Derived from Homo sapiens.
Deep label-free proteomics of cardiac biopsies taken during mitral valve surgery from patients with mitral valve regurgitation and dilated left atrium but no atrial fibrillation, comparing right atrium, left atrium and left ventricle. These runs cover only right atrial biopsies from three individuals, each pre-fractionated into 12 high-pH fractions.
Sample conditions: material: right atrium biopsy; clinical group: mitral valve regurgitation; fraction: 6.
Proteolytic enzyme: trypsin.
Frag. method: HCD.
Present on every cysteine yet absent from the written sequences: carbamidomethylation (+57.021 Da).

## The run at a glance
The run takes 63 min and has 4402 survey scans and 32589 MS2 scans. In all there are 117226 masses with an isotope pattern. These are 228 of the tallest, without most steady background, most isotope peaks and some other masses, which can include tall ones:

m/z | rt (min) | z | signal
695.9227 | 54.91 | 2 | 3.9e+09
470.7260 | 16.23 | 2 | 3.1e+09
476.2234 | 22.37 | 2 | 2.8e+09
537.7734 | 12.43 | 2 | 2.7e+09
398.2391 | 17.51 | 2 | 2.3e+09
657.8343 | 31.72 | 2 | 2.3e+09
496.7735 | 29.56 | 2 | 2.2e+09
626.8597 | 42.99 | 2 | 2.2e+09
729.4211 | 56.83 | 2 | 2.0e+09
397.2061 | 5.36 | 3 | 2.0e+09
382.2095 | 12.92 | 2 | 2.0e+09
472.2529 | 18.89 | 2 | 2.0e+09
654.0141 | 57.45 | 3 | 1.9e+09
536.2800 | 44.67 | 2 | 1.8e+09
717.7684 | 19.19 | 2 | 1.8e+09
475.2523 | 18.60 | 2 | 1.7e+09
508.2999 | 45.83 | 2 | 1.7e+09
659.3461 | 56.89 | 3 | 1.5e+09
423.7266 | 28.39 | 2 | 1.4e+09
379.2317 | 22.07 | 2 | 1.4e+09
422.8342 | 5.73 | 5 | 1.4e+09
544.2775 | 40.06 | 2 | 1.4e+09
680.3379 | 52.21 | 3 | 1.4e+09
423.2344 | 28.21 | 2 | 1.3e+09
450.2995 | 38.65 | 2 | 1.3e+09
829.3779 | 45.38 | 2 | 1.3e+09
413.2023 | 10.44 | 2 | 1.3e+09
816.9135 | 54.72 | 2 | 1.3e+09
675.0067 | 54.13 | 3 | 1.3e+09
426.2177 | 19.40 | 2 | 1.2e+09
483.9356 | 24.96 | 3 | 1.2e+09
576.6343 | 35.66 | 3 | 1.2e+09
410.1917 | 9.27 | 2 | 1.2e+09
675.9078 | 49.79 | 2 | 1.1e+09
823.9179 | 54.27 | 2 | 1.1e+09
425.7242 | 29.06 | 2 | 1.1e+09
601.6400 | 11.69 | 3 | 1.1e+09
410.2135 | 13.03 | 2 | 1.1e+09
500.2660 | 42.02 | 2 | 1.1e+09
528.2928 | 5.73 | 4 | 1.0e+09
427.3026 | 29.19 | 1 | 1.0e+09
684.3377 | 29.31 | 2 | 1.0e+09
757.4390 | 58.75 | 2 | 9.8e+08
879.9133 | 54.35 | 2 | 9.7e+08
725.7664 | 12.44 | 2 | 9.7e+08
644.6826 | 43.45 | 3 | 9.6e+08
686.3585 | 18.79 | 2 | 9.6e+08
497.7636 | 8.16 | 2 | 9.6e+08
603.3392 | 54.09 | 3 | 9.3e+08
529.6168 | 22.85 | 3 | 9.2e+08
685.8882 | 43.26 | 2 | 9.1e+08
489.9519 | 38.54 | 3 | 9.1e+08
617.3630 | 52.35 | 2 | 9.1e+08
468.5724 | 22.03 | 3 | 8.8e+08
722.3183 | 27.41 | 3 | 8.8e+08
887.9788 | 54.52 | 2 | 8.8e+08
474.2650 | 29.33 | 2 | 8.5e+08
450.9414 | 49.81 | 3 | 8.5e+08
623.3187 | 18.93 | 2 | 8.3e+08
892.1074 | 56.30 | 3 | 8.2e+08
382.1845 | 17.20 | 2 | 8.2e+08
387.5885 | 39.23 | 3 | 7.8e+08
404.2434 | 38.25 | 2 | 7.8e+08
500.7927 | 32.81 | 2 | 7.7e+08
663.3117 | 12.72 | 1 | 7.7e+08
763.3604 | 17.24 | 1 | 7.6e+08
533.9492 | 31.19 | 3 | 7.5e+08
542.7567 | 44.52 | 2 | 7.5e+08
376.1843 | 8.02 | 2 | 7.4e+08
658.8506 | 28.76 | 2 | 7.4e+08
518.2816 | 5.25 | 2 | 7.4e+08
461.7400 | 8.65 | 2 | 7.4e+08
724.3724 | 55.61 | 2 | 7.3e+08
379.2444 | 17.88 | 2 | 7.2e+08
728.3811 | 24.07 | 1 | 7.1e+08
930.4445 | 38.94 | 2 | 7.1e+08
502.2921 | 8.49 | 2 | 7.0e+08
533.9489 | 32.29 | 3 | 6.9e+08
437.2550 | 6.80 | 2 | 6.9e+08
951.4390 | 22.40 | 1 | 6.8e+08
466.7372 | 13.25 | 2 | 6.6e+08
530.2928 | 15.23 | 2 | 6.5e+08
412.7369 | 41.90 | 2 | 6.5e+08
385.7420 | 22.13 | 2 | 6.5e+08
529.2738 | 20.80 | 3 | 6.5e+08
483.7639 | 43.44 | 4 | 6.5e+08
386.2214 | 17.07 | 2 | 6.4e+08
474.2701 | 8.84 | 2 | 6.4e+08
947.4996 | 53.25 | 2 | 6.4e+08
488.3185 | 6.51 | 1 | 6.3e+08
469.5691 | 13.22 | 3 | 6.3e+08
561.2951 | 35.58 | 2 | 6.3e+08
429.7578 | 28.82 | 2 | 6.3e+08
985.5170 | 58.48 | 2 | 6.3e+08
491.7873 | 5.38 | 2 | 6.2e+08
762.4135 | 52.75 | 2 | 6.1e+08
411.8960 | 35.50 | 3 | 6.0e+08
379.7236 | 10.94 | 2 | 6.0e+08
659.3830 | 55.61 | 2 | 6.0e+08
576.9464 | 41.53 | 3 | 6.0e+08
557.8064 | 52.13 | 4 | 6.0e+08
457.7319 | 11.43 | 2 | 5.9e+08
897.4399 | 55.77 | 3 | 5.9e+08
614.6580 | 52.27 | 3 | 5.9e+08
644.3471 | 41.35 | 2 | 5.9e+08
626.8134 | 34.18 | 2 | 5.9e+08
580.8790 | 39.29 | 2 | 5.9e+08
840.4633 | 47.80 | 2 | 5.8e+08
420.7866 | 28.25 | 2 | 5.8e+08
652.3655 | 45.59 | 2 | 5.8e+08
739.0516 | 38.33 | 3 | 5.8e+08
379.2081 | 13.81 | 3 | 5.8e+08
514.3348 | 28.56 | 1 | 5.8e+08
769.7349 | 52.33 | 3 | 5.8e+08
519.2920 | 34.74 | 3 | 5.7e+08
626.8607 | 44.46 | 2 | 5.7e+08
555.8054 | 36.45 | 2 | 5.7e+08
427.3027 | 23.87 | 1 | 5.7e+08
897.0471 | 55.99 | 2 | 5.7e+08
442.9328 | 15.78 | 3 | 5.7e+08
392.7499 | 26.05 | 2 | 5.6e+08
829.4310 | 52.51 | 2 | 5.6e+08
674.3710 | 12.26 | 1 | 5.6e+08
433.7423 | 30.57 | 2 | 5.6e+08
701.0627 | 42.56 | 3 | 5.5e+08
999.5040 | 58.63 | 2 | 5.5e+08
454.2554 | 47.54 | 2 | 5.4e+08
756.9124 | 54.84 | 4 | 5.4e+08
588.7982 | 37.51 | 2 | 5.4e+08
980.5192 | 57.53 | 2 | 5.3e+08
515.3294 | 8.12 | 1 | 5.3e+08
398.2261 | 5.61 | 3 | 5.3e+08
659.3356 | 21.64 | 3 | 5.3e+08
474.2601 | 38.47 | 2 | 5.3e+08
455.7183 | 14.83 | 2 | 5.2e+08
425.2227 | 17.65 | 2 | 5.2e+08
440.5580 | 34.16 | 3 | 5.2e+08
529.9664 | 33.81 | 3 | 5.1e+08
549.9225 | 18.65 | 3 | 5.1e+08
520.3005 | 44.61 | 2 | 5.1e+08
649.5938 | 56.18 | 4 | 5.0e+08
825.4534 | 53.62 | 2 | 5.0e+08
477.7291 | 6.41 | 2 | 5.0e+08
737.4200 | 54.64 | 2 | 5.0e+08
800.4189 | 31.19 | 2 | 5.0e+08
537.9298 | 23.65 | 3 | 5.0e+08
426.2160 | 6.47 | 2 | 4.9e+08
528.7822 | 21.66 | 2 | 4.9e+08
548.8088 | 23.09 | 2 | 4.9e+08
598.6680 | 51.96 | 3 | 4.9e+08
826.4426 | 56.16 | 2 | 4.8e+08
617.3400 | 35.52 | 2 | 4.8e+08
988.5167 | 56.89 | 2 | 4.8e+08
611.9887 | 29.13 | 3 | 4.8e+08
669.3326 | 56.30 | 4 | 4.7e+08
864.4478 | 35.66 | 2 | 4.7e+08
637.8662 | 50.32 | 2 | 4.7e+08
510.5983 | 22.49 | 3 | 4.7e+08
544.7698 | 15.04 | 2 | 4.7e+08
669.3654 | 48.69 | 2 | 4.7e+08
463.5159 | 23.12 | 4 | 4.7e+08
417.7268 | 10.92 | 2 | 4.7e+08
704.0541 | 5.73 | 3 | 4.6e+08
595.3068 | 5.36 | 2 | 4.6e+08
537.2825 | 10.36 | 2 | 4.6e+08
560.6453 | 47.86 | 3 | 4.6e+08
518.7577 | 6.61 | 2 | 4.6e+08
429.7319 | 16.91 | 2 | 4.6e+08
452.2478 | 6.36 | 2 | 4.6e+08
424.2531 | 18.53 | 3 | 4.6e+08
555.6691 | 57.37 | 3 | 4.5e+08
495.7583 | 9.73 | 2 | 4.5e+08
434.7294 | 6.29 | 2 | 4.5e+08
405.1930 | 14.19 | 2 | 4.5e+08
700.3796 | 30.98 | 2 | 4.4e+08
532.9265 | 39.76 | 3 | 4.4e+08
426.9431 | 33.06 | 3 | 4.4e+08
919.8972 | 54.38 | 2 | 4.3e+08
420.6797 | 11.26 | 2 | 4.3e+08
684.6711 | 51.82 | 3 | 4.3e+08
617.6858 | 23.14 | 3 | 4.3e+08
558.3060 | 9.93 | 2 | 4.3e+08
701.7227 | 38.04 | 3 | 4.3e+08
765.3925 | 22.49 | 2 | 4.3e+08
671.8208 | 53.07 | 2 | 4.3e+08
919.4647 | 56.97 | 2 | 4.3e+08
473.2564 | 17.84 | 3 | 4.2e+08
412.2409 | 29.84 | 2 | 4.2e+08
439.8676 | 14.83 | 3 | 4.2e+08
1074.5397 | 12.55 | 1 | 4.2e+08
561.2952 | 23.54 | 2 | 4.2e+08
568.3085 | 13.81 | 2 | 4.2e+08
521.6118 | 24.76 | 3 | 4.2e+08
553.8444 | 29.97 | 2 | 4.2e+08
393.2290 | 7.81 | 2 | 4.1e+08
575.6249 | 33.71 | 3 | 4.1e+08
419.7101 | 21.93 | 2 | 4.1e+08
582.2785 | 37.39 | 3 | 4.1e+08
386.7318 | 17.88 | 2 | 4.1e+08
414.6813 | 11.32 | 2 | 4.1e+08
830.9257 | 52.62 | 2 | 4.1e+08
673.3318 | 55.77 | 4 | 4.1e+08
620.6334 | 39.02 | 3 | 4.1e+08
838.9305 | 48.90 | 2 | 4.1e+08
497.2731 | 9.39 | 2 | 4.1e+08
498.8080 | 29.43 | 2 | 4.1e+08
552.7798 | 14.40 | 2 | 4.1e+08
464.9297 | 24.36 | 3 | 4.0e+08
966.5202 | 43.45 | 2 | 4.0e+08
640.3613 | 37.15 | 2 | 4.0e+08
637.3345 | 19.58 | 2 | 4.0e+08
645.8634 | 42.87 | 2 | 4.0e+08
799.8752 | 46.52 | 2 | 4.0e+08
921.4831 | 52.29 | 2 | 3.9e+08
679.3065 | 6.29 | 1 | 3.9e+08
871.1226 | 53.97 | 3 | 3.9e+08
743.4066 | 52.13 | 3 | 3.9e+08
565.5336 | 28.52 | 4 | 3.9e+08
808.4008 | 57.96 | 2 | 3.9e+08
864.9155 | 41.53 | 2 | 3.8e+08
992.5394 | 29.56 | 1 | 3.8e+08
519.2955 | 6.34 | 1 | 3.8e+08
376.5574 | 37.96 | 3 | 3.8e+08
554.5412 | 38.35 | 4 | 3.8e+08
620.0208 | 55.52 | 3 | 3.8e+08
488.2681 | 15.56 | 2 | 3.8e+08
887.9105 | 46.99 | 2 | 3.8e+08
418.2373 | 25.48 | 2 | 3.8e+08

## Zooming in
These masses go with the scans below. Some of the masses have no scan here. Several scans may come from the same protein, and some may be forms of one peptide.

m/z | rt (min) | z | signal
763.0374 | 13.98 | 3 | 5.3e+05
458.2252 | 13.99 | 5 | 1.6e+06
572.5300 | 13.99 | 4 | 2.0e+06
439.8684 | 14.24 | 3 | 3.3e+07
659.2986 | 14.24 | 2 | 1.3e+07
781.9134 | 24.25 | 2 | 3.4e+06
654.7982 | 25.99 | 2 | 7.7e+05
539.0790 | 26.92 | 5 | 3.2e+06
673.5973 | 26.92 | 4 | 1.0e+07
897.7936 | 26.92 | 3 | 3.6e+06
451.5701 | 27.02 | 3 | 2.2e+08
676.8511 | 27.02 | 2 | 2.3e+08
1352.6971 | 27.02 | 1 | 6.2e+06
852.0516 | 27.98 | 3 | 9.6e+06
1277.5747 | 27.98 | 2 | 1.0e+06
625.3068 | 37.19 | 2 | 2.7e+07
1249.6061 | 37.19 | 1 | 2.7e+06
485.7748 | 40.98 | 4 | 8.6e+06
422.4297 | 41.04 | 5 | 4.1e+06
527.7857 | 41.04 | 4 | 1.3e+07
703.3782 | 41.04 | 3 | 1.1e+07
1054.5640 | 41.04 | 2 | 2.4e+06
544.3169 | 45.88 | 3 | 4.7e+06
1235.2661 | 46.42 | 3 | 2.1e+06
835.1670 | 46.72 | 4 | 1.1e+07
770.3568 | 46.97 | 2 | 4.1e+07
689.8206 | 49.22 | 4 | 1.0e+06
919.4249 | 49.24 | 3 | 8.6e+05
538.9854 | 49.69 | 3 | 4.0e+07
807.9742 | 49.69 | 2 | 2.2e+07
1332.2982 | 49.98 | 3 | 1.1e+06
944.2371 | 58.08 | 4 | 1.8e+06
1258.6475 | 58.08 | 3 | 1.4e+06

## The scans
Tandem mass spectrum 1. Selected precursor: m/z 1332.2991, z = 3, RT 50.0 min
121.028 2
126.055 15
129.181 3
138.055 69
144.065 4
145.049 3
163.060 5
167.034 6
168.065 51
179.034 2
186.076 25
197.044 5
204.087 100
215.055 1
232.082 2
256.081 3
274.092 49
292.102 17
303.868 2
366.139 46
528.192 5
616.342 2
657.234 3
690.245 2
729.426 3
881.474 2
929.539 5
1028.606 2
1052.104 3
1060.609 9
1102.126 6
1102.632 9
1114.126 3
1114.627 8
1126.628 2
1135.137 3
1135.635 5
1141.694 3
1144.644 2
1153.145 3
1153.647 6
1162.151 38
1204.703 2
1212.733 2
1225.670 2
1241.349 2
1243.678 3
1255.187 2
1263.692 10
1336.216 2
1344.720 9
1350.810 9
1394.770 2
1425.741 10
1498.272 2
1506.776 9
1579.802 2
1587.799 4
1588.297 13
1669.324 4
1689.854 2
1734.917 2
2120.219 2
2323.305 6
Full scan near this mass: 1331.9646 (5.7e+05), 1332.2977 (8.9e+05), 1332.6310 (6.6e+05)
Labelled peaks:
HexNAc fragment: 138.055
HexNAc fragment: 144.065
HexNAc-2H2O: 168.065
HexNAc-H2O: 186.076
HexNAc: 204.087
NeuAc-H2O: 274.092
NeuAc: 292.102
HexHexNAc: 366.139
Hex2HexNAc: 528.192
y5: 616.342
HexHexNAcNeuAc: 657.234
y6: 729.426
y8: 929.539
y9: 1028.606
Y0++: 1060.609
y10: 1141.694
Y1++: 1162.151
y11: 1212.733
Y2++: 1263.692
Y3++: 1344.720
Y4++: 1425.741
Y5++: 1506.776
Y0: 2120.219
Y1: 2323.305
Shortlist: {"ISKIN(HexNAc3Hex6NeuAc1)NTHALVSLLQNLNK with an M+2 precursor": "90%"}
Source protein: Cadherin-13 (CDH13, P55290)

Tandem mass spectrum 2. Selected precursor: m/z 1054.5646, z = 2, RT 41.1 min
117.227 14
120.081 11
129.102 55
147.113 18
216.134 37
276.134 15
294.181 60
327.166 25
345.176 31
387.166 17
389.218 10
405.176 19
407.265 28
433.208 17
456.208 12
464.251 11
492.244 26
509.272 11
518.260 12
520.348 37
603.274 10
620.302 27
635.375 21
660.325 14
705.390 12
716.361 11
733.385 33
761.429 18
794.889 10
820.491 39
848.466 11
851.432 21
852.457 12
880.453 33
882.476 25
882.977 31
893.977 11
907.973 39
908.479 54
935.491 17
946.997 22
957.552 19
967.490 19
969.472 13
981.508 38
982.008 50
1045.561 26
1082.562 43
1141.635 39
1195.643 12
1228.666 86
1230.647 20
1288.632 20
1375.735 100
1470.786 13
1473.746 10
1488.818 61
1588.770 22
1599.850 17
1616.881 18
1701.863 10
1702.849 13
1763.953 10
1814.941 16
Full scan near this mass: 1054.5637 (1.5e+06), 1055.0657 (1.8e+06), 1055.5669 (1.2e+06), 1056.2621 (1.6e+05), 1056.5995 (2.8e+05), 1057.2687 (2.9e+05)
Labelled peaks:
imm. F: 120.081
y1-H2O: 129.102
y1: 147.113
b2: 216.134
FQ internal: 276.134
y2: 294.181
b3-H2O: 327.166
b3: 345.176
EFQ-H2O internal: 387.166
FQL internal: 389.218
EFQ internal: 405.176
y3: 407.265
a4: 464.251
b4: 492.244
EFQL internal: 518.260
y4: 520.348
b5-NH3: 603.274
b5: 620.302
y5: 635.375
a6: 705.390
b6-NH3: 716.361
b6: 733.385
b14++: 794.889
y7: 820.491
b15++: 851.432
a7: 852.457
b7: 880.453
y15++: 882.476
y15++ isotope: 882.977
b16++: 907.973
b16++ isotope: 908.479
y16++: 946.997
y8: 957.552
b8: 967.490
b17++: 981.508
b17++ isotope: 982.008
precursor-H2O++: 1045.561
y10: 1141.635
y11: 1228.666
b11: 1288.632
y12: 1375.735
b13: 1473.746
y13: 1488.818
b14: 1588.770
y14-NH3: 1599.850
y14: 1616.881
b15: 1701.863
y15: 1763.953
b16: 1814.941
Shortlist: {"SKEFQLFSSPHGKDLLFK": "95%"}
Source protein: Serotransferrin (TF, P02787)

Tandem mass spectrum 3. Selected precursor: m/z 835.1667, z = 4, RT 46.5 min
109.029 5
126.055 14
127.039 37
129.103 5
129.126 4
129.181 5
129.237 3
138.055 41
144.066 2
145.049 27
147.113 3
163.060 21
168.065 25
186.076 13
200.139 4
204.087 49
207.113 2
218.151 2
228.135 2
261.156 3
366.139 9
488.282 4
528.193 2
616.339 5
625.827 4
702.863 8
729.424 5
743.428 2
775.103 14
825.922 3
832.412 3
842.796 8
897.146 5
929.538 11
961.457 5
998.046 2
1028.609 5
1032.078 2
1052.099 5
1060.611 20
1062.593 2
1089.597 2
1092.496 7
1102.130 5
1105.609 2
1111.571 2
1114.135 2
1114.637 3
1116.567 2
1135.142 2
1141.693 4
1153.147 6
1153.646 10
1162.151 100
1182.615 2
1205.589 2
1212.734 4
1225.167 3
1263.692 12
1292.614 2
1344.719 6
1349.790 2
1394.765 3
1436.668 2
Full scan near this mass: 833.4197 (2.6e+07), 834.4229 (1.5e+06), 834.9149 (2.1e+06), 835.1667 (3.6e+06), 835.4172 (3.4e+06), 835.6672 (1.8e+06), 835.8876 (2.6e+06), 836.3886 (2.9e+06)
Labelled peaks:
y1-H2O: 129.103
HexNAc fragment: 138.055
HexNAc fragment: 144.066
y1: 147.113
HexNAc-2H2O: 168.065
HexNAc-H2O: 186.076
IN-CO internal: 200.139
HexNAc: 204.087
IN internal: 228.135
y2: 261.156
HexHexNAc: 366.139
y4: 488.282
Hex2HexNAc: 528.193
y5: 616.339
y6: 729.424
Y1+++: 775.103
Y2+++: 842.796
y8: 929.538
y9: 1028.609
Y0++: 1060.611
y10: 1141.693
Y1++: 1162.151
y11: 1212.734
Y2++: 1263.692
Y3++: 1344.719
y12: 1349.790
Shortlist: {"ISKIN(HexNAc2Hex5)NTHALVSLLQNLNK with an M+1 precursor": "90%"}
Source protein: Cadherin-13 (CDH13, P55290)

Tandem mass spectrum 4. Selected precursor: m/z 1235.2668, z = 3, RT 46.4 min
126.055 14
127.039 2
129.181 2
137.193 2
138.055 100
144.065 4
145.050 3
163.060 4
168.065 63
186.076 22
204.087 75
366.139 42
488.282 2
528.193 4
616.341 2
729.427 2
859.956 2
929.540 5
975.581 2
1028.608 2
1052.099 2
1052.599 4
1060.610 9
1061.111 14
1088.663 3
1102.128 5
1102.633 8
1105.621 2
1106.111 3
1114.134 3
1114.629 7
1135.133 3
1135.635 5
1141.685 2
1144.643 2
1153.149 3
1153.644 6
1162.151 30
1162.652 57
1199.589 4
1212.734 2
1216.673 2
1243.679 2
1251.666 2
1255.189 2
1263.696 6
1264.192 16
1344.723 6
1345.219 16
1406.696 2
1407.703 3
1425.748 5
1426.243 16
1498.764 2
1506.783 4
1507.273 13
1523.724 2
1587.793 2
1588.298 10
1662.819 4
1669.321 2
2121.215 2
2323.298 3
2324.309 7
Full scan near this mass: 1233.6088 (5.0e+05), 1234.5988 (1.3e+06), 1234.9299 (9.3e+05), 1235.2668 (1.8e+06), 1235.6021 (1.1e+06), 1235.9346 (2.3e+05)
Labelled peaks:
HexNAc fragment: 138.055
HexNAc fragment: 144.065
HexNAc-2H2O: 168.065
HexNAc-H2O: 186.076
HexNAc: 204.087
HexHexNAc: 366.139
y4: 488.282
Hex2HexNAc: 528.193
y5: 616.341
y6: 729.427
y8: 929.540
y9: 1028.608
Y0++: 1060.610
Y0++ isotope: 1061.111
y10: 1141.685
Y1++: 1162.151
Y1++ isotope: 1162.652
y11: 1212.734
Y2++: 1263.696
Y2++ isotope: 1264.192
Y3++: 1344.723
Y3++ isotope: 1345.219
Y4++: 1425.748
Y4++ isotope: 1426.243
Y5++: 1506.783
Y5++ isotope: 1507.273
Y1: 2323.298
Y1 isotope: 2324.309
Shortlist: {"ISKIN(HexNAc3Hex6)NTHALVSLLQNLNK with an M+2 precursor": "90%"}
Source protein: Cadherin-13 (CDH13, P55290)

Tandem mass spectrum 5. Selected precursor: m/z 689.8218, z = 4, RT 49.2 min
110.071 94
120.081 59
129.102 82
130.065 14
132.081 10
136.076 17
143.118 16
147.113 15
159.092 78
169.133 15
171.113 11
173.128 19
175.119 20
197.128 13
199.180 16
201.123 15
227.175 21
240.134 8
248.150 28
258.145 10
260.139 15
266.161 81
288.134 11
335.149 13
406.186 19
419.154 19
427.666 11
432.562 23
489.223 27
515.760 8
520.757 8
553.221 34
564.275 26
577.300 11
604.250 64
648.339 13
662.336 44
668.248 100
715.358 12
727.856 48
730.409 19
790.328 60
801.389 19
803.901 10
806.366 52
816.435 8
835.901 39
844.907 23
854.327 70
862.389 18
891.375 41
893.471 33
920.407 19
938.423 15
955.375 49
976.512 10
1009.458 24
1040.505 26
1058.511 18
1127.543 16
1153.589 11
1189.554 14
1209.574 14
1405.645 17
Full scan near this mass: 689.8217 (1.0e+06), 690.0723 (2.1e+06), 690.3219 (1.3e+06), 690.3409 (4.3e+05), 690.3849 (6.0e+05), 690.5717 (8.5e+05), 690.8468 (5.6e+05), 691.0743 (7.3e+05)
Labelled peaks:
imm. H: 110.071
imm. F: 120.081
imm. W: 159.092
PV-CO internal: 169.133
SL-CO internal: 173.128
y1: 175.119
PV internal: 197.128
SL internal: 201.123
b2-H2O: 248.150
TW-CO internal: 260.139
b2: 266.161
TW internal: 288.134
y2: 335.149
y3: 406.186
y6-NH3++: 419.154
y6++: 427.666
y4-CH4SO: 489.223
y4: 553.221
b9++: 564.275
y5-CH4SO: 604.250
b11++: 662.336
y5: 668.248
PFVSHF internal: 715.358
b12++: 727.856
y6-CH4SO: 790.328
b13++: 801.389
b14-H2O++: 835.901
b14++: 844.907
y6: 854.327
y7-CH4SO: 891.375
y7: 955.375
b9: 1127.543
Shortlist: {"HKPFVSHFM(ox)PVMFSLTWDM(ox)ACR": "98%"}
Source protein: Elongation factor Tu, mitochondrial (TUFM, P49411)

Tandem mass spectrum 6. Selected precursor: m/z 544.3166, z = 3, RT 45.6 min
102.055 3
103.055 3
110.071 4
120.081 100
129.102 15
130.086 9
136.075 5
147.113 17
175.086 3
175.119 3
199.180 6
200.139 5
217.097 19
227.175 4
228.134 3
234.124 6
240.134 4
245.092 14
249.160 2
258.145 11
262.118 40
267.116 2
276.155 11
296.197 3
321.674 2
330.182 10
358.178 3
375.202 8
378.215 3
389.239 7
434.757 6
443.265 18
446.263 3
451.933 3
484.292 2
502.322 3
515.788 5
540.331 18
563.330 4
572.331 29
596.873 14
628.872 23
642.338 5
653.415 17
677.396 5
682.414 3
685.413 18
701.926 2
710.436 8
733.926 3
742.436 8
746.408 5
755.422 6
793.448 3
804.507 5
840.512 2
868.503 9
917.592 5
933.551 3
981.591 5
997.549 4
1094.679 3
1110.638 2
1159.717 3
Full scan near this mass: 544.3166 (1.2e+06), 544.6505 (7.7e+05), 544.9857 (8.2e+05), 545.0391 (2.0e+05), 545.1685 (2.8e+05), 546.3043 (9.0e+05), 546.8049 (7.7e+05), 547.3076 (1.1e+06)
Labelled peaks:
imm. E: 102.055
imm. F: 120.081
y1-H2O: 129.102
y1-NH3: 130.086
y1: 147.113
LI-CO internal: 199.180
NL-CO internal: 200.139
LI internal: 227.175
NL internal: 228.134
a2: 234.124
b2-NH3: 245.092
y2-H2O: 258.145
b2: 262.118
y2: 276.155
b3-NH3: 358.178
b3: 375.202
y3: 389.239
b7-NH3++: 434.757
b7++: 443.265
y4: 502.322
y8++: 515.788
y9-CH4SO++: 540.331
y9-H2O++: 563.330
y9++: 572.331
y10-CH4SO++: 596.873
y10++: 628.872
y11-CH4SO++: 653.415
y6-CH4SO: 682.414
y11++: 685.413
y12-CH4SO++: 710.436
y12++: 742.436
y6: 746.408
b7-NH3: 868.503
Shortlist: {"FNLILRQPM(ox)ILEK": "99%"}
Source protein: Elongation factor Tu, mitochondrial (TUFM, P49411)

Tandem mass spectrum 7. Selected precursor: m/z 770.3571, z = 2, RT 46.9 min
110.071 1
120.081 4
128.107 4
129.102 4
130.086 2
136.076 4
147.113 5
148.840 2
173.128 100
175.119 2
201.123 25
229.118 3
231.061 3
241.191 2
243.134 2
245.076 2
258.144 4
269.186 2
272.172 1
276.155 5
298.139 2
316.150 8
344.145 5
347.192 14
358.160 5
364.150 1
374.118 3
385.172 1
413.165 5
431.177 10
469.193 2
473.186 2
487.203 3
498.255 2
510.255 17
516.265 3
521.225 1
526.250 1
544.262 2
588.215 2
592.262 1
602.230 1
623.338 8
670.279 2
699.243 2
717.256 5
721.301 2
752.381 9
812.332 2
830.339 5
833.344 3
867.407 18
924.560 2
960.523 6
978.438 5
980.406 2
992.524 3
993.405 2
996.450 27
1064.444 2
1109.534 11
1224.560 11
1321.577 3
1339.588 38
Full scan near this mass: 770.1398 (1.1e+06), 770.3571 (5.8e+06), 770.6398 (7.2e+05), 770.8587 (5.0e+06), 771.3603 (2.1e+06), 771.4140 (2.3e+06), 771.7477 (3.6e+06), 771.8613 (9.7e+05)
Labelled peaks:
y1-H2O: 129.102
y1-NH3: 130.086
imm. Y: 136.076
y1: 147.113
a2: 173.128
b2: 201.123
ID internal: 229.118
DD internal: 231.061
LE internal: 243.134
ED internal: 245.076
y2-H2O: 258.144
y2: 276.155
b3-H2O: 298.139
b3: 316.150
IDD internal: 344.145
y3: 347.192
DLE internal: 358.160
YAQ(deam) internal: 364.150
EDE internal: 374.118
b4-H2O: 413.165
b4: 431.177
DDLE internal: 473.186
LEDE internal: 487.203
y4: 510.255
a5: 516.265
DELY internal: 521.225
b5-H2O: 526.250
b5: 544.262
y5: 623.338
y6: 752.381
y7: 867.407
y8-H2O: 978.438
y8: 996.450
y9: 1109.534
y10: 1224.560
y11-H2O: 1321.577
y11: 1339.588
Shortlist: {"SIDDLEDELYAQ(deam)K": "99%"}
Source protein: Tropomyosin alpha-1 chain (TPM1, P09493)

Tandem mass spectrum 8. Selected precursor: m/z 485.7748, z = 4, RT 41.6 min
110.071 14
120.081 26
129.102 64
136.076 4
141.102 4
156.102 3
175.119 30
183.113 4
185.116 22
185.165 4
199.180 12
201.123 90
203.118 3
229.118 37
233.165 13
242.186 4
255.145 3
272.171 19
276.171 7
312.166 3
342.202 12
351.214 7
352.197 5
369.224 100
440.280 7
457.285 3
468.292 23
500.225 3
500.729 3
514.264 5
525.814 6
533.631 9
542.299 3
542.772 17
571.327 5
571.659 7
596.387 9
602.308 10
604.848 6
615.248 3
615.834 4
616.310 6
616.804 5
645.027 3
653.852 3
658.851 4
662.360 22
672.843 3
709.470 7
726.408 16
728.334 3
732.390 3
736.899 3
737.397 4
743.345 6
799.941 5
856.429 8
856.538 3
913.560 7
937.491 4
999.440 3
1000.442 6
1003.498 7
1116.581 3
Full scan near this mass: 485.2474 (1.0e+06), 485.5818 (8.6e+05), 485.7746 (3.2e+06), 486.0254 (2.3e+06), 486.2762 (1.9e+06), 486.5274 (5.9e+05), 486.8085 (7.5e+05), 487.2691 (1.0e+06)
Labelled peaks:
imm. H: 110.071
imm. F: 120.081
y1: 175.119
y3++: 185.116
a2: 201.123
b2: 229.118
LK internal: 242.186
y2-NH3: 255.145
y2: 272.171
FK internal: 276.171
b3: 342.202
y3-H2O: 351.214
y3-NH3: 352.197
y3: 369.224
y8++: 457.285
y4: 468.292
b9++: 514.264
y9++: 525.814
y14+++: 533.631
b10++: 542.772
y15+++: 571.327
y15+++ isotope: 571.659
y5: 596.387
y11++: 604.848
b11++: 616.310
y12-NH3++: 653.852
y12++: 662.360
y6: 709.470
y13++: 726.408
b6: 732.390
b13++: 736.899
b13++ isotope: 737.397
y14++: 799.941
y7: 856.538
y8: 913.560
Shortlist: {"DLLFKDSAHGFLKVPPR": "99%"}
Source protein: Serotransferrin (TF, P02787)

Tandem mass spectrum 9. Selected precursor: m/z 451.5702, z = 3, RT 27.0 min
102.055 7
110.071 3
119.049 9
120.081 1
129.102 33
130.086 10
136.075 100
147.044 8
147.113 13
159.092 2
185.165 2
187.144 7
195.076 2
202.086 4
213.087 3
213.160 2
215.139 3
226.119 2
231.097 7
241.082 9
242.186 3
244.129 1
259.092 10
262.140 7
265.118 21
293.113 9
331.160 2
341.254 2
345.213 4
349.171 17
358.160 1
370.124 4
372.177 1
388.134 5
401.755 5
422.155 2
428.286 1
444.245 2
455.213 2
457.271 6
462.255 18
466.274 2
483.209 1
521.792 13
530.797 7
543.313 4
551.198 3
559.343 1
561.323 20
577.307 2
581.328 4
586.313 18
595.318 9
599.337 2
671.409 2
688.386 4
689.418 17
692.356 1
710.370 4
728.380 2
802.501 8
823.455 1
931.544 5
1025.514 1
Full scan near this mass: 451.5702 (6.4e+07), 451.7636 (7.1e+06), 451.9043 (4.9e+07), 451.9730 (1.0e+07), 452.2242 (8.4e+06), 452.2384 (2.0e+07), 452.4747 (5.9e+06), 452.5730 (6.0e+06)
Labelled peaks:
imm. E: 102.055
y1-H2O: 129.102
y1-NH3: 130.086
imm. Y: 136.075
y1: 147.113
VL-CO internal: 185.165
VL internal: 213.160
EE-CO internal: 231.097
EE-H2O internal: 241.082
IK internal: 242.186
y2-H2O: 244.129
EE internal: 259.092
y2: 262.140
a2: 265.118
b2: 293.113
y3-H2O: 331.160
IKV internal: 341.254
y6++: 345.213
y3: 349.171
EEE-H2O internal: 370.124
EEI internal: 372.177
EEE internal: 388.134
y7++: 401.755
b3: 422.155
KVLS internal: 428.286
y4-H2O: 444.245
y8-H2O++: 457.271
y4: 462.255
y8++: 466.274
y9-H2O++: 521.792
y9++: 530.797
y5-H2O: 543.313
b4: 551.198
y5: 561.323
y10-H2O++: 586.313
y10++: 595.318
y6-H2O: 671.409
y6: 689.418
y7: 802.501
y8: 931.544
Shortlist: {"YEEEIKVLSDK": "99%"}
Source protein: Tropomyosin alpha-1 chain (TPM1, P09493)

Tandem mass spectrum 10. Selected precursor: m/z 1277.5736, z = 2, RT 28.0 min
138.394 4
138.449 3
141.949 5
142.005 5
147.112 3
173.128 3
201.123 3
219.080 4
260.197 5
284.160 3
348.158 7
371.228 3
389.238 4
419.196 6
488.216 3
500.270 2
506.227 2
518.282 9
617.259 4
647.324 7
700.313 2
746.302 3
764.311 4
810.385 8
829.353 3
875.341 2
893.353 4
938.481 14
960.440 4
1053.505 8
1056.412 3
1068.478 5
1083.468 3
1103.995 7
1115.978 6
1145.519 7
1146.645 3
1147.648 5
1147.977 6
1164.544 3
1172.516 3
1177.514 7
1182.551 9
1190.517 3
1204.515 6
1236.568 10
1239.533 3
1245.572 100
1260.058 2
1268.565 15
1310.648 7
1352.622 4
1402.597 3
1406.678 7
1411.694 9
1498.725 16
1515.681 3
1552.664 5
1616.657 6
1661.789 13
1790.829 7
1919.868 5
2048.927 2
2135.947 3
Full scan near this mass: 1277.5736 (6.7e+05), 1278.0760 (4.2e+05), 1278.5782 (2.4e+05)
Labelled peaks:
y1: 147.112
a2: 173.128
b2: 201.123
M(ox)A internal: 219.080
y2: 260.197
b3-CH4SO: 284.160
b3: 348.158
y3-H2O: 371.228
y3: 389.238
b4: 419.196
b5-H2O: 488.216
y4-H2O: 500.270
b5: 506.227
y4: 518.282
b6-H2O: 617.259
y5: 647.324
b7-CH4SO: 700.313
b7-H2O: 746.302
b7: 764.311
y6: 810.385
b8-CH4SO: 829.353
b8-H2O: 875.341
b8: 893.353
y7: 938.481
y15++: 960.440
y8: 1053.505
b9: 1056.412
y17++: 1068.478
y18++: 1103.995
y19-CH4SO++: 1145.519
b19++: 1147.977
y9-H2O: 1164.544
y19++: 1177.514
y9: 1182.551
b20++: 1204.515
precursor-CH4SO++: 1245.572
precursor-H2O++: 1268.565
y10: 1310.648
y11: 1411.694
y12: 1498.725
b14-CH4SO: 1552.664
b14: 1616.657
y13: 1661.789
y14: 1790.829
y15: 1919.868
y16: 2048.927
y17: 2135.947
Shortlist: {"SLM(ox)ASEEEYSTKEDKYEEEIK": "99%"}
Source protein: a variant or close relative of Tropomyosin alpha-1 chain (TPM1, P09493)

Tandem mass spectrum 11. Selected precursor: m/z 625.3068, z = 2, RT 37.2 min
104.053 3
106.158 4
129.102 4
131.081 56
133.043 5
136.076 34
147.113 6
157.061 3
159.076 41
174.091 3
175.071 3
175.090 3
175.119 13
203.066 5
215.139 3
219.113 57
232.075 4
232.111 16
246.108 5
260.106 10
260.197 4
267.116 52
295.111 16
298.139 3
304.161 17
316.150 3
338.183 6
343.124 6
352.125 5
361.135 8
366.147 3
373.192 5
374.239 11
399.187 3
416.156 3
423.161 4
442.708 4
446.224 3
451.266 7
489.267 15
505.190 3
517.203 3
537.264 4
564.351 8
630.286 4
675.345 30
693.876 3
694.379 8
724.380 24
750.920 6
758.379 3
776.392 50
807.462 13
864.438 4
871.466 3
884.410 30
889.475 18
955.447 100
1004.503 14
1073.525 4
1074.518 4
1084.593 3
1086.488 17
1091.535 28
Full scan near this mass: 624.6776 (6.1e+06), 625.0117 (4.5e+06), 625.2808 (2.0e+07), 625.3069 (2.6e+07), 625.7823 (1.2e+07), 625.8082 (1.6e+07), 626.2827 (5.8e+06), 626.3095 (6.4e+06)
Labelled peaks:
y1-H2O: 129.102
a2: 131.081
y1: 147.113
b2: 159.076
b3: 246.108
y2: 260.197
SDL-H2O internal: 298.139
SDL internal: 316.150
b4-H2O: 343.124
b4: 361.135
y3: 374.239
WDN internal: 416.156
y4: 489.267
TWDN internal: 517.203
y9-H2O++: 537.264
y5: 675.345
y6-H2O: 758.379
y6: 776.392
y7-H2O: 871.466
y7: 889.475
y8: 1004.503
y9-H2O: 1073.525
y9-NH3: 1074.518
y9: 1091.535
Shortlist: {"SASDLTWDNLK": "99%"}
Source protein: Serotransferrin (TF, P02787)
Probable second peptide in the scan: YMACCLLYR [z=2] - y1 175.119, b2 295.111, y2 338.183, b3 366.147, y3 451.266, y4 564.351, y5 724.380, y6 884.410, y7 955.447, y8 1086.488

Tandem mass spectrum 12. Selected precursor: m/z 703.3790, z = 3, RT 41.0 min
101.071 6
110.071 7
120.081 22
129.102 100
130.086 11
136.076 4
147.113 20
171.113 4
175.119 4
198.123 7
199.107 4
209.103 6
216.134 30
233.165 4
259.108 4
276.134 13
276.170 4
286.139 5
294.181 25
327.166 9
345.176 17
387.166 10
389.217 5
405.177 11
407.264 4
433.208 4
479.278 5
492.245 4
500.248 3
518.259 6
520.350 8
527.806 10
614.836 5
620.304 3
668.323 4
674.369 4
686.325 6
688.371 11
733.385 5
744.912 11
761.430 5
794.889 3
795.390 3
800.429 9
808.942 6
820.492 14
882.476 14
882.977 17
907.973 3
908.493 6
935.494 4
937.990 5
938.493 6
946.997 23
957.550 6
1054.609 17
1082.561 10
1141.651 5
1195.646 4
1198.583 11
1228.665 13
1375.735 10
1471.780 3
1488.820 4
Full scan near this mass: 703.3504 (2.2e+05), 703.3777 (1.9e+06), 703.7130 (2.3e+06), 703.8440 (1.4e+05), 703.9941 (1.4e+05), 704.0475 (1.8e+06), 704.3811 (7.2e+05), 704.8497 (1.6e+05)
Same neutral mass as scan 2, at another charge and at about the same time. The peaks in common include that scan's y4, y7, y8, y11, y12, y13, y15++ and y16++.
Labelled peaks:
imm. Q: 101.071
imm. H: 110.071
imm. F: 120.081
y1-H2O: 129.102
y1-NH3: 130.086
y1: 147.113
b2-H2O: 198.123
b2-NH3: 199.107
b2: 216.134
FQ internal: 276.134
y2-H2O: 276.170
y2: 294.181
b3-H2O: 327.166
b3: 345.176
EFQ-H2O internal: 387.166
FQL internal: 389.217
EFQ internal: 405.177
y3: 407.264
y8++: 479.278
b4: 492.245
EFQL internal: 518.259
y4: 520.350
y9++: 527.806
y11++: 614.836
b5: 620.304
y17+++: 674.369
y12++: 688.371
b6: 733.385
y13++: 744.912
b14++: 794.889
b14++ isotope: 795.390
y14-NH3++: 800.429
y14++: 808.942
y7: 820.492
y15++: 882.476
y15++ isotope: 882.977
b16++: 907.973
y16-H2O++: 937.990
y16-NH3++: 938.493
y16++: 946.997
y8: 957.550
y9: 1054.609
y11: 1228.665
y12: 1375.735
y13-NH3: 1471.780
y13: 1488.820
Shortlist: {"SKEFQLFSSPHGKDLLFK": "99%"}
Source protein: Serotransferrin (TF, P02787)

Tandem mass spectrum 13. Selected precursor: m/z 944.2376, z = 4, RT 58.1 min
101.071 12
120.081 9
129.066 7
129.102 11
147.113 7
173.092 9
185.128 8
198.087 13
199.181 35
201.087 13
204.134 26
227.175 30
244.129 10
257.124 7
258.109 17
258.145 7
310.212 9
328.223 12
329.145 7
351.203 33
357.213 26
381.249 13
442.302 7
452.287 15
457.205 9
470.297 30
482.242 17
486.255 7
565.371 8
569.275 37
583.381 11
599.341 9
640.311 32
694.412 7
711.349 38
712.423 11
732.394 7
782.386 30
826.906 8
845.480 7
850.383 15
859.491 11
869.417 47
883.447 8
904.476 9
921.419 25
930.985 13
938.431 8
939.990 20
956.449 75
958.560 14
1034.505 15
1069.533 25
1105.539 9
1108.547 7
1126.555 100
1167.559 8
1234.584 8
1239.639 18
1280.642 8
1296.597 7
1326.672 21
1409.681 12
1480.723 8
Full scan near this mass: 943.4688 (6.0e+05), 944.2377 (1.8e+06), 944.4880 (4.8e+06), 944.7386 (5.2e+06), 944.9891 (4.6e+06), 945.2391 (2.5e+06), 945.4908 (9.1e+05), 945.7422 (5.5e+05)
Labelled peaks:
imm. Q: 101.071
imm. F: 120.081
GA internal: 129.066
y1-H2O: 129.102
y1: 147.113
TA internal: 173.092
AL internal: 185.128
a2: 199.181
AE internal: 201.087
y2: 204.134
b2: 227.175
TAA internal: 244.129
GAQ internal: 257.124
AEG internal: 258.109
SLG internal: 258.145
b3-H2O: 310.212
b3: 328.223
AEGA internal: 329.145
y3: 351.203
LTAA internal: 357.213
b4-H2O: 381.249
a5: 442.302
b5-H2O: 452.287
b5: 470.297
y4: 482.242
b6-H2O: 565.371
y5: 569.275
b6: 583.381
y6: 640.311
b7-H2O: 694.412
y7: 711.349
b7: 712.423
y8: 782.386
b8: 859.491
y9: 869.417
b17++: 904.476
b18-H2O++: 930.985
y10-H2O: 938.431
b18++: 939.990
y10: 956.449
b9: 958.560
y11: 1069.533
y12-H2O: 1108.547
y12: 1126.555
y13: 1239.639
y14: 1326.672
Shortlist: {"ILTAALEFVPAHGWTAEAIAEGAQSLGLSSAAASMFGK": "99%"}
Source protein: Ubiquinone biosynthesis protein COQ9, mitochondrial (COQ9, O75208)

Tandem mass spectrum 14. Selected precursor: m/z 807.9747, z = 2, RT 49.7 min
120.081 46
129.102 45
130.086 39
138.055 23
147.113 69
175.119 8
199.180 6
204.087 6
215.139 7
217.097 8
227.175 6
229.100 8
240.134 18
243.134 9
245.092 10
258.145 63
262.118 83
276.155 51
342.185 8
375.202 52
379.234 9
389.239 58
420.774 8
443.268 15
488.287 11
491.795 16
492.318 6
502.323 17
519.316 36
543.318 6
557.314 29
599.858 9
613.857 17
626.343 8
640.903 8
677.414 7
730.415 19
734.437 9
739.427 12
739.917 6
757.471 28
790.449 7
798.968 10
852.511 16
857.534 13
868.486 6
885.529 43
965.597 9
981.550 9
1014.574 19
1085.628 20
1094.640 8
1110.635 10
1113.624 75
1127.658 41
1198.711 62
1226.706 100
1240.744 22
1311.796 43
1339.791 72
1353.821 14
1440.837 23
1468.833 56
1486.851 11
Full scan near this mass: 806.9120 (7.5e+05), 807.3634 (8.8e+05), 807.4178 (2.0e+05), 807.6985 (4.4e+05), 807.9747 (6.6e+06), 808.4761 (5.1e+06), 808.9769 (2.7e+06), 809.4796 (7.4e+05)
Against scan 6, this peptide measures about 15.99 Da lighter. The peaks in common include that scan's b2, b3, b7++, y1, y2, y3 and y4. Moved by the same mass, divided by the ion's charge: that scan's y6 to 730.415, y11++ to 677.414, y12++ to 734.437.
Labelled peaks:
imm. F: 120.081
y1-H2O: 129.102
y1-NH3: 130.086
y1: 147.113
LI-CO internal: 199.180
LE-CO internal: 215.139
LI internal: 227.175
PM internal: 229.100
LE internal: 243.134
b2-NH3: 245.092
y2-H2O: 258.145
b2: 262.118
y2: 276.155
PMI internal: 342.185
b3: 375.202
y3: 389.239
b7++: 443.268
b4: 488.287
b8++: 491.795
y4: 502.323
b9++: 557.314
b10++: 613.857
y11++: 677.414
y6: 730.415
y12++: 734.437
b6: 757.471
precursor-H2O++: 798.968
a7: 857.534
b7: 885.529
y8: 1014.574
a9: 1085.628
y9-NH3: 1110.635
b9: 1113.624
y9: 1127.658
a10: 1198.711
b10: 1226.706
y10: 1240.744
a11: 1311.796
b11: 1339.791
y11: 1353.821
a12: 1440.837
b12: 1468.833
Shortlist: {"FNLILRQPMILEK": "99%"}
Source protein: Elongation factor Tu, mitochondrial (TUFM, P49411)

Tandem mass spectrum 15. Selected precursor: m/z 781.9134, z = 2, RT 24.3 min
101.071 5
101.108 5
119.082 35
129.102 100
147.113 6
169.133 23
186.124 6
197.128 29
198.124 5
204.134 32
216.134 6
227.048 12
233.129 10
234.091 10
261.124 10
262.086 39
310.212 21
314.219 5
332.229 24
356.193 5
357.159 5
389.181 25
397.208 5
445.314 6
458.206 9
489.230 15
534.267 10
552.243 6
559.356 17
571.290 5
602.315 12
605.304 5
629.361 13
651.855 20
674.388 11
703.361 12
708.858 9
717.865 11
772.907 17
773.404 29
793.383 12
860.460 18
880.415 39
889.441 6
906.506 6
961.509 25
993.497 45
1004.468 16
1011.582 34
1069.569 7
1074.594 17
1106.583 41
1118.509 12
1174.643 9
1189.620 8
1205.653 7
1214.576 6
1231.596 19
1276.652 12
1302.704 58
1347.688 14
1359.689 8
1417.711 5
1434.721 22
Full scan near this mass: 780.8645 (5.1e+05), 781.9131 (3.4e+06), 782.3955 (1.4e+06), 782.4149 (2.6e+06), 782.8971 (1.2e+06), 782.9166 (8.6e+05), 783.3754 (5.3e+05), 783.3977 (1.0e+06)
Labelled peaks:
a1: 101.108
y1-H2O: 129.102
y1: 147.113
y2-H2O: 186.124
b2-H2O: 198.124
y2: 204.134
b2: 216.134
y3-H2O: 314.219
y3: 332.229
b4-H2O: 356.193
y4: 445.314
b5: 489.230
y5: 559.356
b6: 602.315
y6: 674.388
b7: 703.361
b13++: 708.858
y13++: 717.865
precursor-H2O++: 772.907
precursor-NH3++: 773.404
y7: 860.460
b8: 889.441
y8: 961.509
b9: 1004.468
y9: 1074.594
b10: 1118.509
y10: 1189.620
b11-NH3: 1214.576
b11: 1231.596
y11: 1276.652
y12: 1347.688
b12: 1359.689
y13: 1434.721
Shortlist: {"KSASDLTWDNLKGK": "99%"}
Source protein: Serotransferrin (TF, P02787)
Probable second peptide in the scan: PYQYPALTPEQKK [z=2] - b2 261.124, b3 389.181, b4 552.243, y5 629.361, y9 1011.582, y10 1174.643, y11 1302.704

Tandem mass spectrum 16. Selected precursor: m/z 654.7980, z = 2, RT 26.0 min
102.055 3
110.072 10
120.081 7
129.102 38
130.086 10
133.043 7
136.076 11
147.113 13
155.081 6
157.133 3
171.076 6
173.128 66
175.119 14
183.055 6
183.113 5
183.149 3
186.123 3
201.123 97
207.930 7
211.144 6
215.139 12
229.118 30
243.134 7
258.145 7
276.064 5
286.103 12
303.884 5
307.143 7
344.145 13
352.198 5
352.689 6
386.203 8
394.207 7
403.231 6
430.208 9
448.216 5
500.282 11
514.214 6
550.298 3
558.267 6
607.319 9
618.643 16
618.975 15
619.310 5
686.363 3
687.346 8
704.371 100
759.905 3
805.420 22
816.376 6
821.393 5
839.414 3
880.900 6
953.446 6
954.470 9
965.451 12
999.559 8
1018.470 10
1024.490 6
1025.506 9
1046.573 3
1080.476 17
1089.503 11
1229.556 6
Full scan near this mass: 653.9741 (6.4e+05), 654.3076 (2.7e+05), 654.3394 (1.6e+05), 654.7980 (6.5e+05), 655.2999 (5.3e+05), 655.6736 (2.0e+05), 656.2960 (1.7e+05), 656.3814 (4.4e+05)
Labelled peaks:
imm. F: 120.081
y1-H2O: 129.102
y1-NH3: 130.086
imm. C(cam): 133.043
y1: 147.113
PG internal: 155.081
a2: 201.123
b2: 229.118
y2-NH3: 258.145
DC internal: 276.064
b3: 344.145
y6++: 352.689
y3-NH3: 386.203
y7-H2O++: 394.207
y3: 403.231
PGFQ internal: 430.208
y4: 550.298
PGFQQ internal: 558.267
y5: 607.319
y6-NH3: 687.346
y6: 704.371
y7: 805.420
y8: 965.451
y9: 1080.476
Shortlist: {"DLDCTPGFQQK": "99%"}
Source protein: Cadherin-13 (CDH13, P55290)

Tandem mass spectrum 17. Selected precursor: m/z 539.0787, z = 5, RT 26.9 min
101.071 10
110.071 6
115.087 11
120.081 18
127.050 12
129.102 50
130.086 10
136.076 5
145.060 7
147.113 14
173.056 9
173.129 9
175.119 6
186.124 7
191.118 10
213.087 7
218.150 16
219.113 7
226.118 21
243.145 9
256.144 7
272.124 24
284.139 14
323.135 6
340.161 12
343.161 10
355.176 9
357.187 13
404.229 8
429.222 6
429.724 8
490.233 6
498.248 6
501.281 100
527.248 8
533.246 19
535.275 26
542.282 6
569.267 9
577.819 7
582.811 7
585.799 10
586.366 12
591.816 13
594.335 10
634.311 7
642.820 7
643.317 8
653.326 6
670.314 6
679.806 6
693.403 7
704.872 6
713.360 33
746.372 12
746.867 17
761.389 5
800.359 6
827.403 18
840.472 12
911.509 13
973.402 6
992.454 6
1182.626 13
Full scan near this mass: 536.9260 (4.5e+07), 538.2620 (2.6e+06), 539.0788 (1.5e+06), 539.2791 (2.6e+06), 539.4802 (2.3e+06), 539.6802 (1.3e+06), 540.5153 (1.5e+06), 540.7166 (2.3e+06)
Labelled peaks:
imm. Q: 101.071
imm. H: 110.071
imm. F: 120.081
y1-H2O: 129.102
y1-NH3: 130.086
a2: 145.060
y1: 147.113
b2: 173.056
GK internal: 186.124
AF-CO internal: 191.118
PD internal: 213.087
y2: 218.150
AF internal: 219.113
PQ internal: 226.118
KN internal: 243.145
PW-CO internal: 256.144
b3: 272.124
PW internal: 284.139
PQN internal: 340.161
b4: 343.161
PWA internal: 355.176
y6++: 357.187
y3: 404.229
b5: 490.233
y9-NH3++: 498.248
y4: 501.281
y10++: 535.275
b10++: 542.282
b11-H2O++: 582.811
y11++: 585.799
b11++: 591.816
y12-NH3++: 634.311
y12++: 642.820
y12++ isotope: 643.317
y6: 713.360
y14-H2O++: 746.372
y14-NH3++: 746.867
b14++: 761.389
y7: 827.403
b11: 1182.626
Shortlist: {"GDVAFVKHQTVPQNTGGKNPDPWAK": "99%"}
Source protein: Serotransferrin (TF, P02787)

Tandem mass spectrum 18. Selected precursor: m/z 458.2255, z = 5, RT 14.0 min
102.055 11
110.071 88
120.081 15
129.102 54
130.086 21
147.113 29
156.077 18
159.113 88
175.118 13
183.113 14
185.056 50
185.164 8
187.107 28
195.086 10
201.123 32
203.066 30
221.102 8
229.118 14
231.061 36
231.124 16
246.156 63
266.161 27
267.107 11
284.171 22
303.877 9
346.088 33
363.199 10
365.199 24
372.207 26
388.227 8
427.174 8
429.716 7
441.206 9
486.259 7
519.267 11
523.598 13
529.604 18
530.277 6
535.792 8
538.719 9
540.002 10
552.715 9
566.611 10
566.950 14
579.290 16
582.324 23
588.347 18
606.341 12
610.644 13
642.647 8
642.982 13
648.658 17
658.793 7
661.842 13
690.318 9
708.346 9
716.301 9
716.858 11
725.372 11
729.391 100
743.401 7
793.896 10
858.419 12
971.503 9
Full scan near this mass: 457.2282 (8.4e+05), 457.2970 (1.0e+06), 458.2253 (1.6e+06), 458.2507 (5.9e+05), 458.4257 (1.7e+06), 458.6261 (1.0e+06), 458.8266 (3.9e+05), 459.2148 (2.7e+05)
Labelled peaks:
imm. E: 102.055
imm. H: 110.071
y1-H2O: 129.102
y1-NH3: 130.086
y1: 147.113
a2: 201.123
b2: 229.118
y2-H2O: 266.161
y2: 284.171
DDD internal: 346.088
y6++: 372.207
y7++: 429.716
y8++: 486.259
y14+++: 529.604
y9++: 535.792
y5: 606.341
y17+++: 648.658
b12++: 658.793
y13-NH3++: 716.858
y13++: 725.372
y6: 743.401
y14++: 793.896
y7: 858.419
y8: 971.503
Shortlist: {"LDDDLEHQGGHVLDHGHKHK": "99%"}
Source protein: Kininogen-1 (KNG1, P01042)

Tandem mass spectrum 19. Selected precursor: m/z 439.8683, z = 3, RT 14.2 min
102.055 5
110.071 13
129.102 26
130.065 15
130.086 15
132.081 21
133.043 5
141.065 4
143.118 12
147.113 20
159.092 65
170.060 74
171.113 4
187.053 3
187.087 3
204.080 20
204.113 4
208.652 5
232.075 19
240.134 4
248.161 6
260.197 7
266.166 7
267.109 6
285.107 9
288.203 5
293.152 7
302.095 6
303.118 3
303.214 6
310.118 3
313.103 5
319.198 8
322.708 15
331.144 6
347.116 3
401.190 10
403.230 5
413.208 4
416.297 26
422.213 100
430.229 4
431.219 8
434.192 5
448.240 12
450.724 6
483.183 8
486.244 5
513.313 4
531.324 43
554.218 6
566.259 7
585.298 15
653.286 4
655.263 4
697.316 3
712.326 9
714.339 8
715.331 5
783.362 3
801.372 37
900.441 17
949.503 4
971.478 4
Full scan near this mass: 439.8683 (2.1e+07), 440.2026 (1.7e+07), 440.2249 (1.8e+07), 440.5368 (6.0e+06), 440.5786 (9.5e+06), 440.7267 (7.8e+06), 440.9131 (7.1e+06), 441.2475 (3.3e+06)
Labelled peaks:
imm. E: 102.055
imm. H: 110.071
y1-H2O: 129.102
y1-NH3: 130.086
imm. C(cam): 133.043
y1: 147.113
imm. W: 159.092
y2: 248.161
y5++: 293.152
y3: 319.198
CAV internal: 331.144
b2: 347.116
y7++: 401.190
y4-H2O: 430.229
precursor-NH3+++: 434.192
y4: 448.240
y8++: 450.724
SEHE internal: 483.183
y9++: 486.244
y10++: 566.259
y5: 585.298
y6-NH3: 697.316
y6: 714.339
y7-H2O: 783.362
y7: 801.372
y8: 900.441
y9: 971.478
Shortlist: {"WCAVSEHEATK": "99%"}
Source protein: Serotransferrin (TF, P02787)

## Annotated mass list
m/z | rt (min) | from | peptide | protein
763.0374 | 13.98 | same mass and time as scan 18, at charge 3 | LDDDLEHQGGHVLDHGHKHK | KNG1
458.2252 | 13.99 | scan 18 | LDDDLEHQGGHVLDHGHKHK | KNG1
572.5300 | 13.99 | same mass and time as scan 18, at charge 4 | LDDDLEHQGGHVLDHGHKHK | KNG1
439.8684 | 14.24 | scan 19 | WCAVSEHEATK | TF
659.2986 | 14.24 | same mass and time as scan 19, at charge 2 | WCAVSEHEATK | TF
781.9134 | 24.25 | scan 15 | KSASDLTWDNLKGK | TF
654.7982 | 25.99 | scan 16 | DLDCTPGFQQK | CDH13
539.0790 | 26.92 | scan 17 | GDVAFVKHQTVPQNTGGKNPDPWAK | TF
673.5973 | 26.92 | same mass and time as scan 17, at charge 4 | GDVAFVKHQTVPQNTGGKNPDPWAK | TF
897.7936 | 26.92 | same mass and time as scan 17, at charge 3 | GDVAFVKHQTVPQNTGGKNPDPWAK | TF
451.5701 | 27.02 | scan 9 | YEEEIKVLSDK | TPM1
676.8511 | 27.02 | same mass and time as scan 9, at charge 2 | YEEEIKVLSDK | TPM1
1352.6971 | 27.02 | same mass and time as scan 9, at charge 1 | YEEEIKVLSDK | TPM1
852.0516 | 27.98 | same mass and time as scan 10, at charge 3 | SLM(ox)ASEEEYSTKEDKYEEEIK | a variant or close relative of TPM1
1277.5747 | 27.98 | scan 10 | SLM(ox)ASEEEYSTKEDKYEEEIK | a variant or close relative of TPM1
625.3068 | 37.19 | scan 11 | SASDLTWDNLK | TF
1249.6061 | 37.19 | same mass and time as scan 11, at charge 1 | SASDLTWDNLK | TF
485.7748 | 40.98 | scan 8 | DLLFKDSAHGFLKVPPR | TF
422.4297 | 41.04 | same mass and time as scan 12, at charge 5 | SKEFQLFSSPHGKDLLFK | TF
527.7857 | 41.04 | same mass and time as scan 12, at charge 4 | SKEFQLFSSPHGKDLLFK | TF
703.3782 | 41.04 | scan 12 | SKEFQLFSSPHGKDLLFK | TF
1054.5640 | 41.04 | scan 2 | SKEFQLFSSPHGKDLLFK | TF
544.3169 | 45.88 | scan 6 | FNLILRQPM(ox)ILEK | TUFM
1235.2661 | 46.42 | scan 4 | ISKIN(HexNAc3Hex6)NTHALVSLLQNLNK with an M+2 precursor | CDH13
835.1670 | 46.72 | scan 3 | ISKIN(HexNAc2Hex5)NTHALVSLLQNLNK with an M+1 precursor | CDH13
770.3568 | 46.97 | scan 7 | SIDDLEDELYAQ(deam)K | TPM1
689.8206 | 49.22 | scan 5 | HKPFVSHFM(ox)PVMFSLTWDM(ox)ACR | TUFM
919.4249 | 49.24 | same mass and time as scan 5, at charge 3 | HKPFVSHFM(ox)PVMFSLTWDM(ox)ACR | TUFM
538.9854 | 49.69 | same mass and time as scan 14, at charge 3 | FNLILRQPMILEK | TUFM
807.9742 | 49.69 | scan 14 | FNLILRQPMILEK | TUFM
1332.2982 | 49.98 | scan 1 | ISKIN(HexNAc3Hex6NeuAc1)NTHALVSLLQNLNK with an M+2 precursor | CDH13
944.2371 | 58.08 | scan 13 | ILTAALEFVPAHGWTAEAIAEGAQSLGLSSAAASMFGK | COQ9
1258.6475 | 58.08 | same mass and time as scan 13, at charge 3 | ILTAALEFVPAHGWTAEAIAEGAQSLGLSSAAASMFGK | COQ9

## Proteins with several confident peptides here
- Scans 1, 3, 4 and 16: 2 peptides of Cadherin-13 (CDH13, P55290). These scans cover residues 24-34 and 634-652 of its 713 residues.
- Scans 2, 8, 11, 12, 15, 17 and 19: 6 peptides of Serotransferrin (TF, P02787). These scans cover residues 27-37, 298-327, 453-466 and 547-571 of its 698 residues.
- Scans 5, 6 and 14: 2 peptides of Elongation factor Tu, mitochondrial (TUFM, P49411). These scans cover residues 370-391 and 409-421 of its 455 residues.
- Scans 7, 9 and 10: 3 peptides of Tropomyosin alpha-1 chain (TPM1, P09493) or of its close relatives.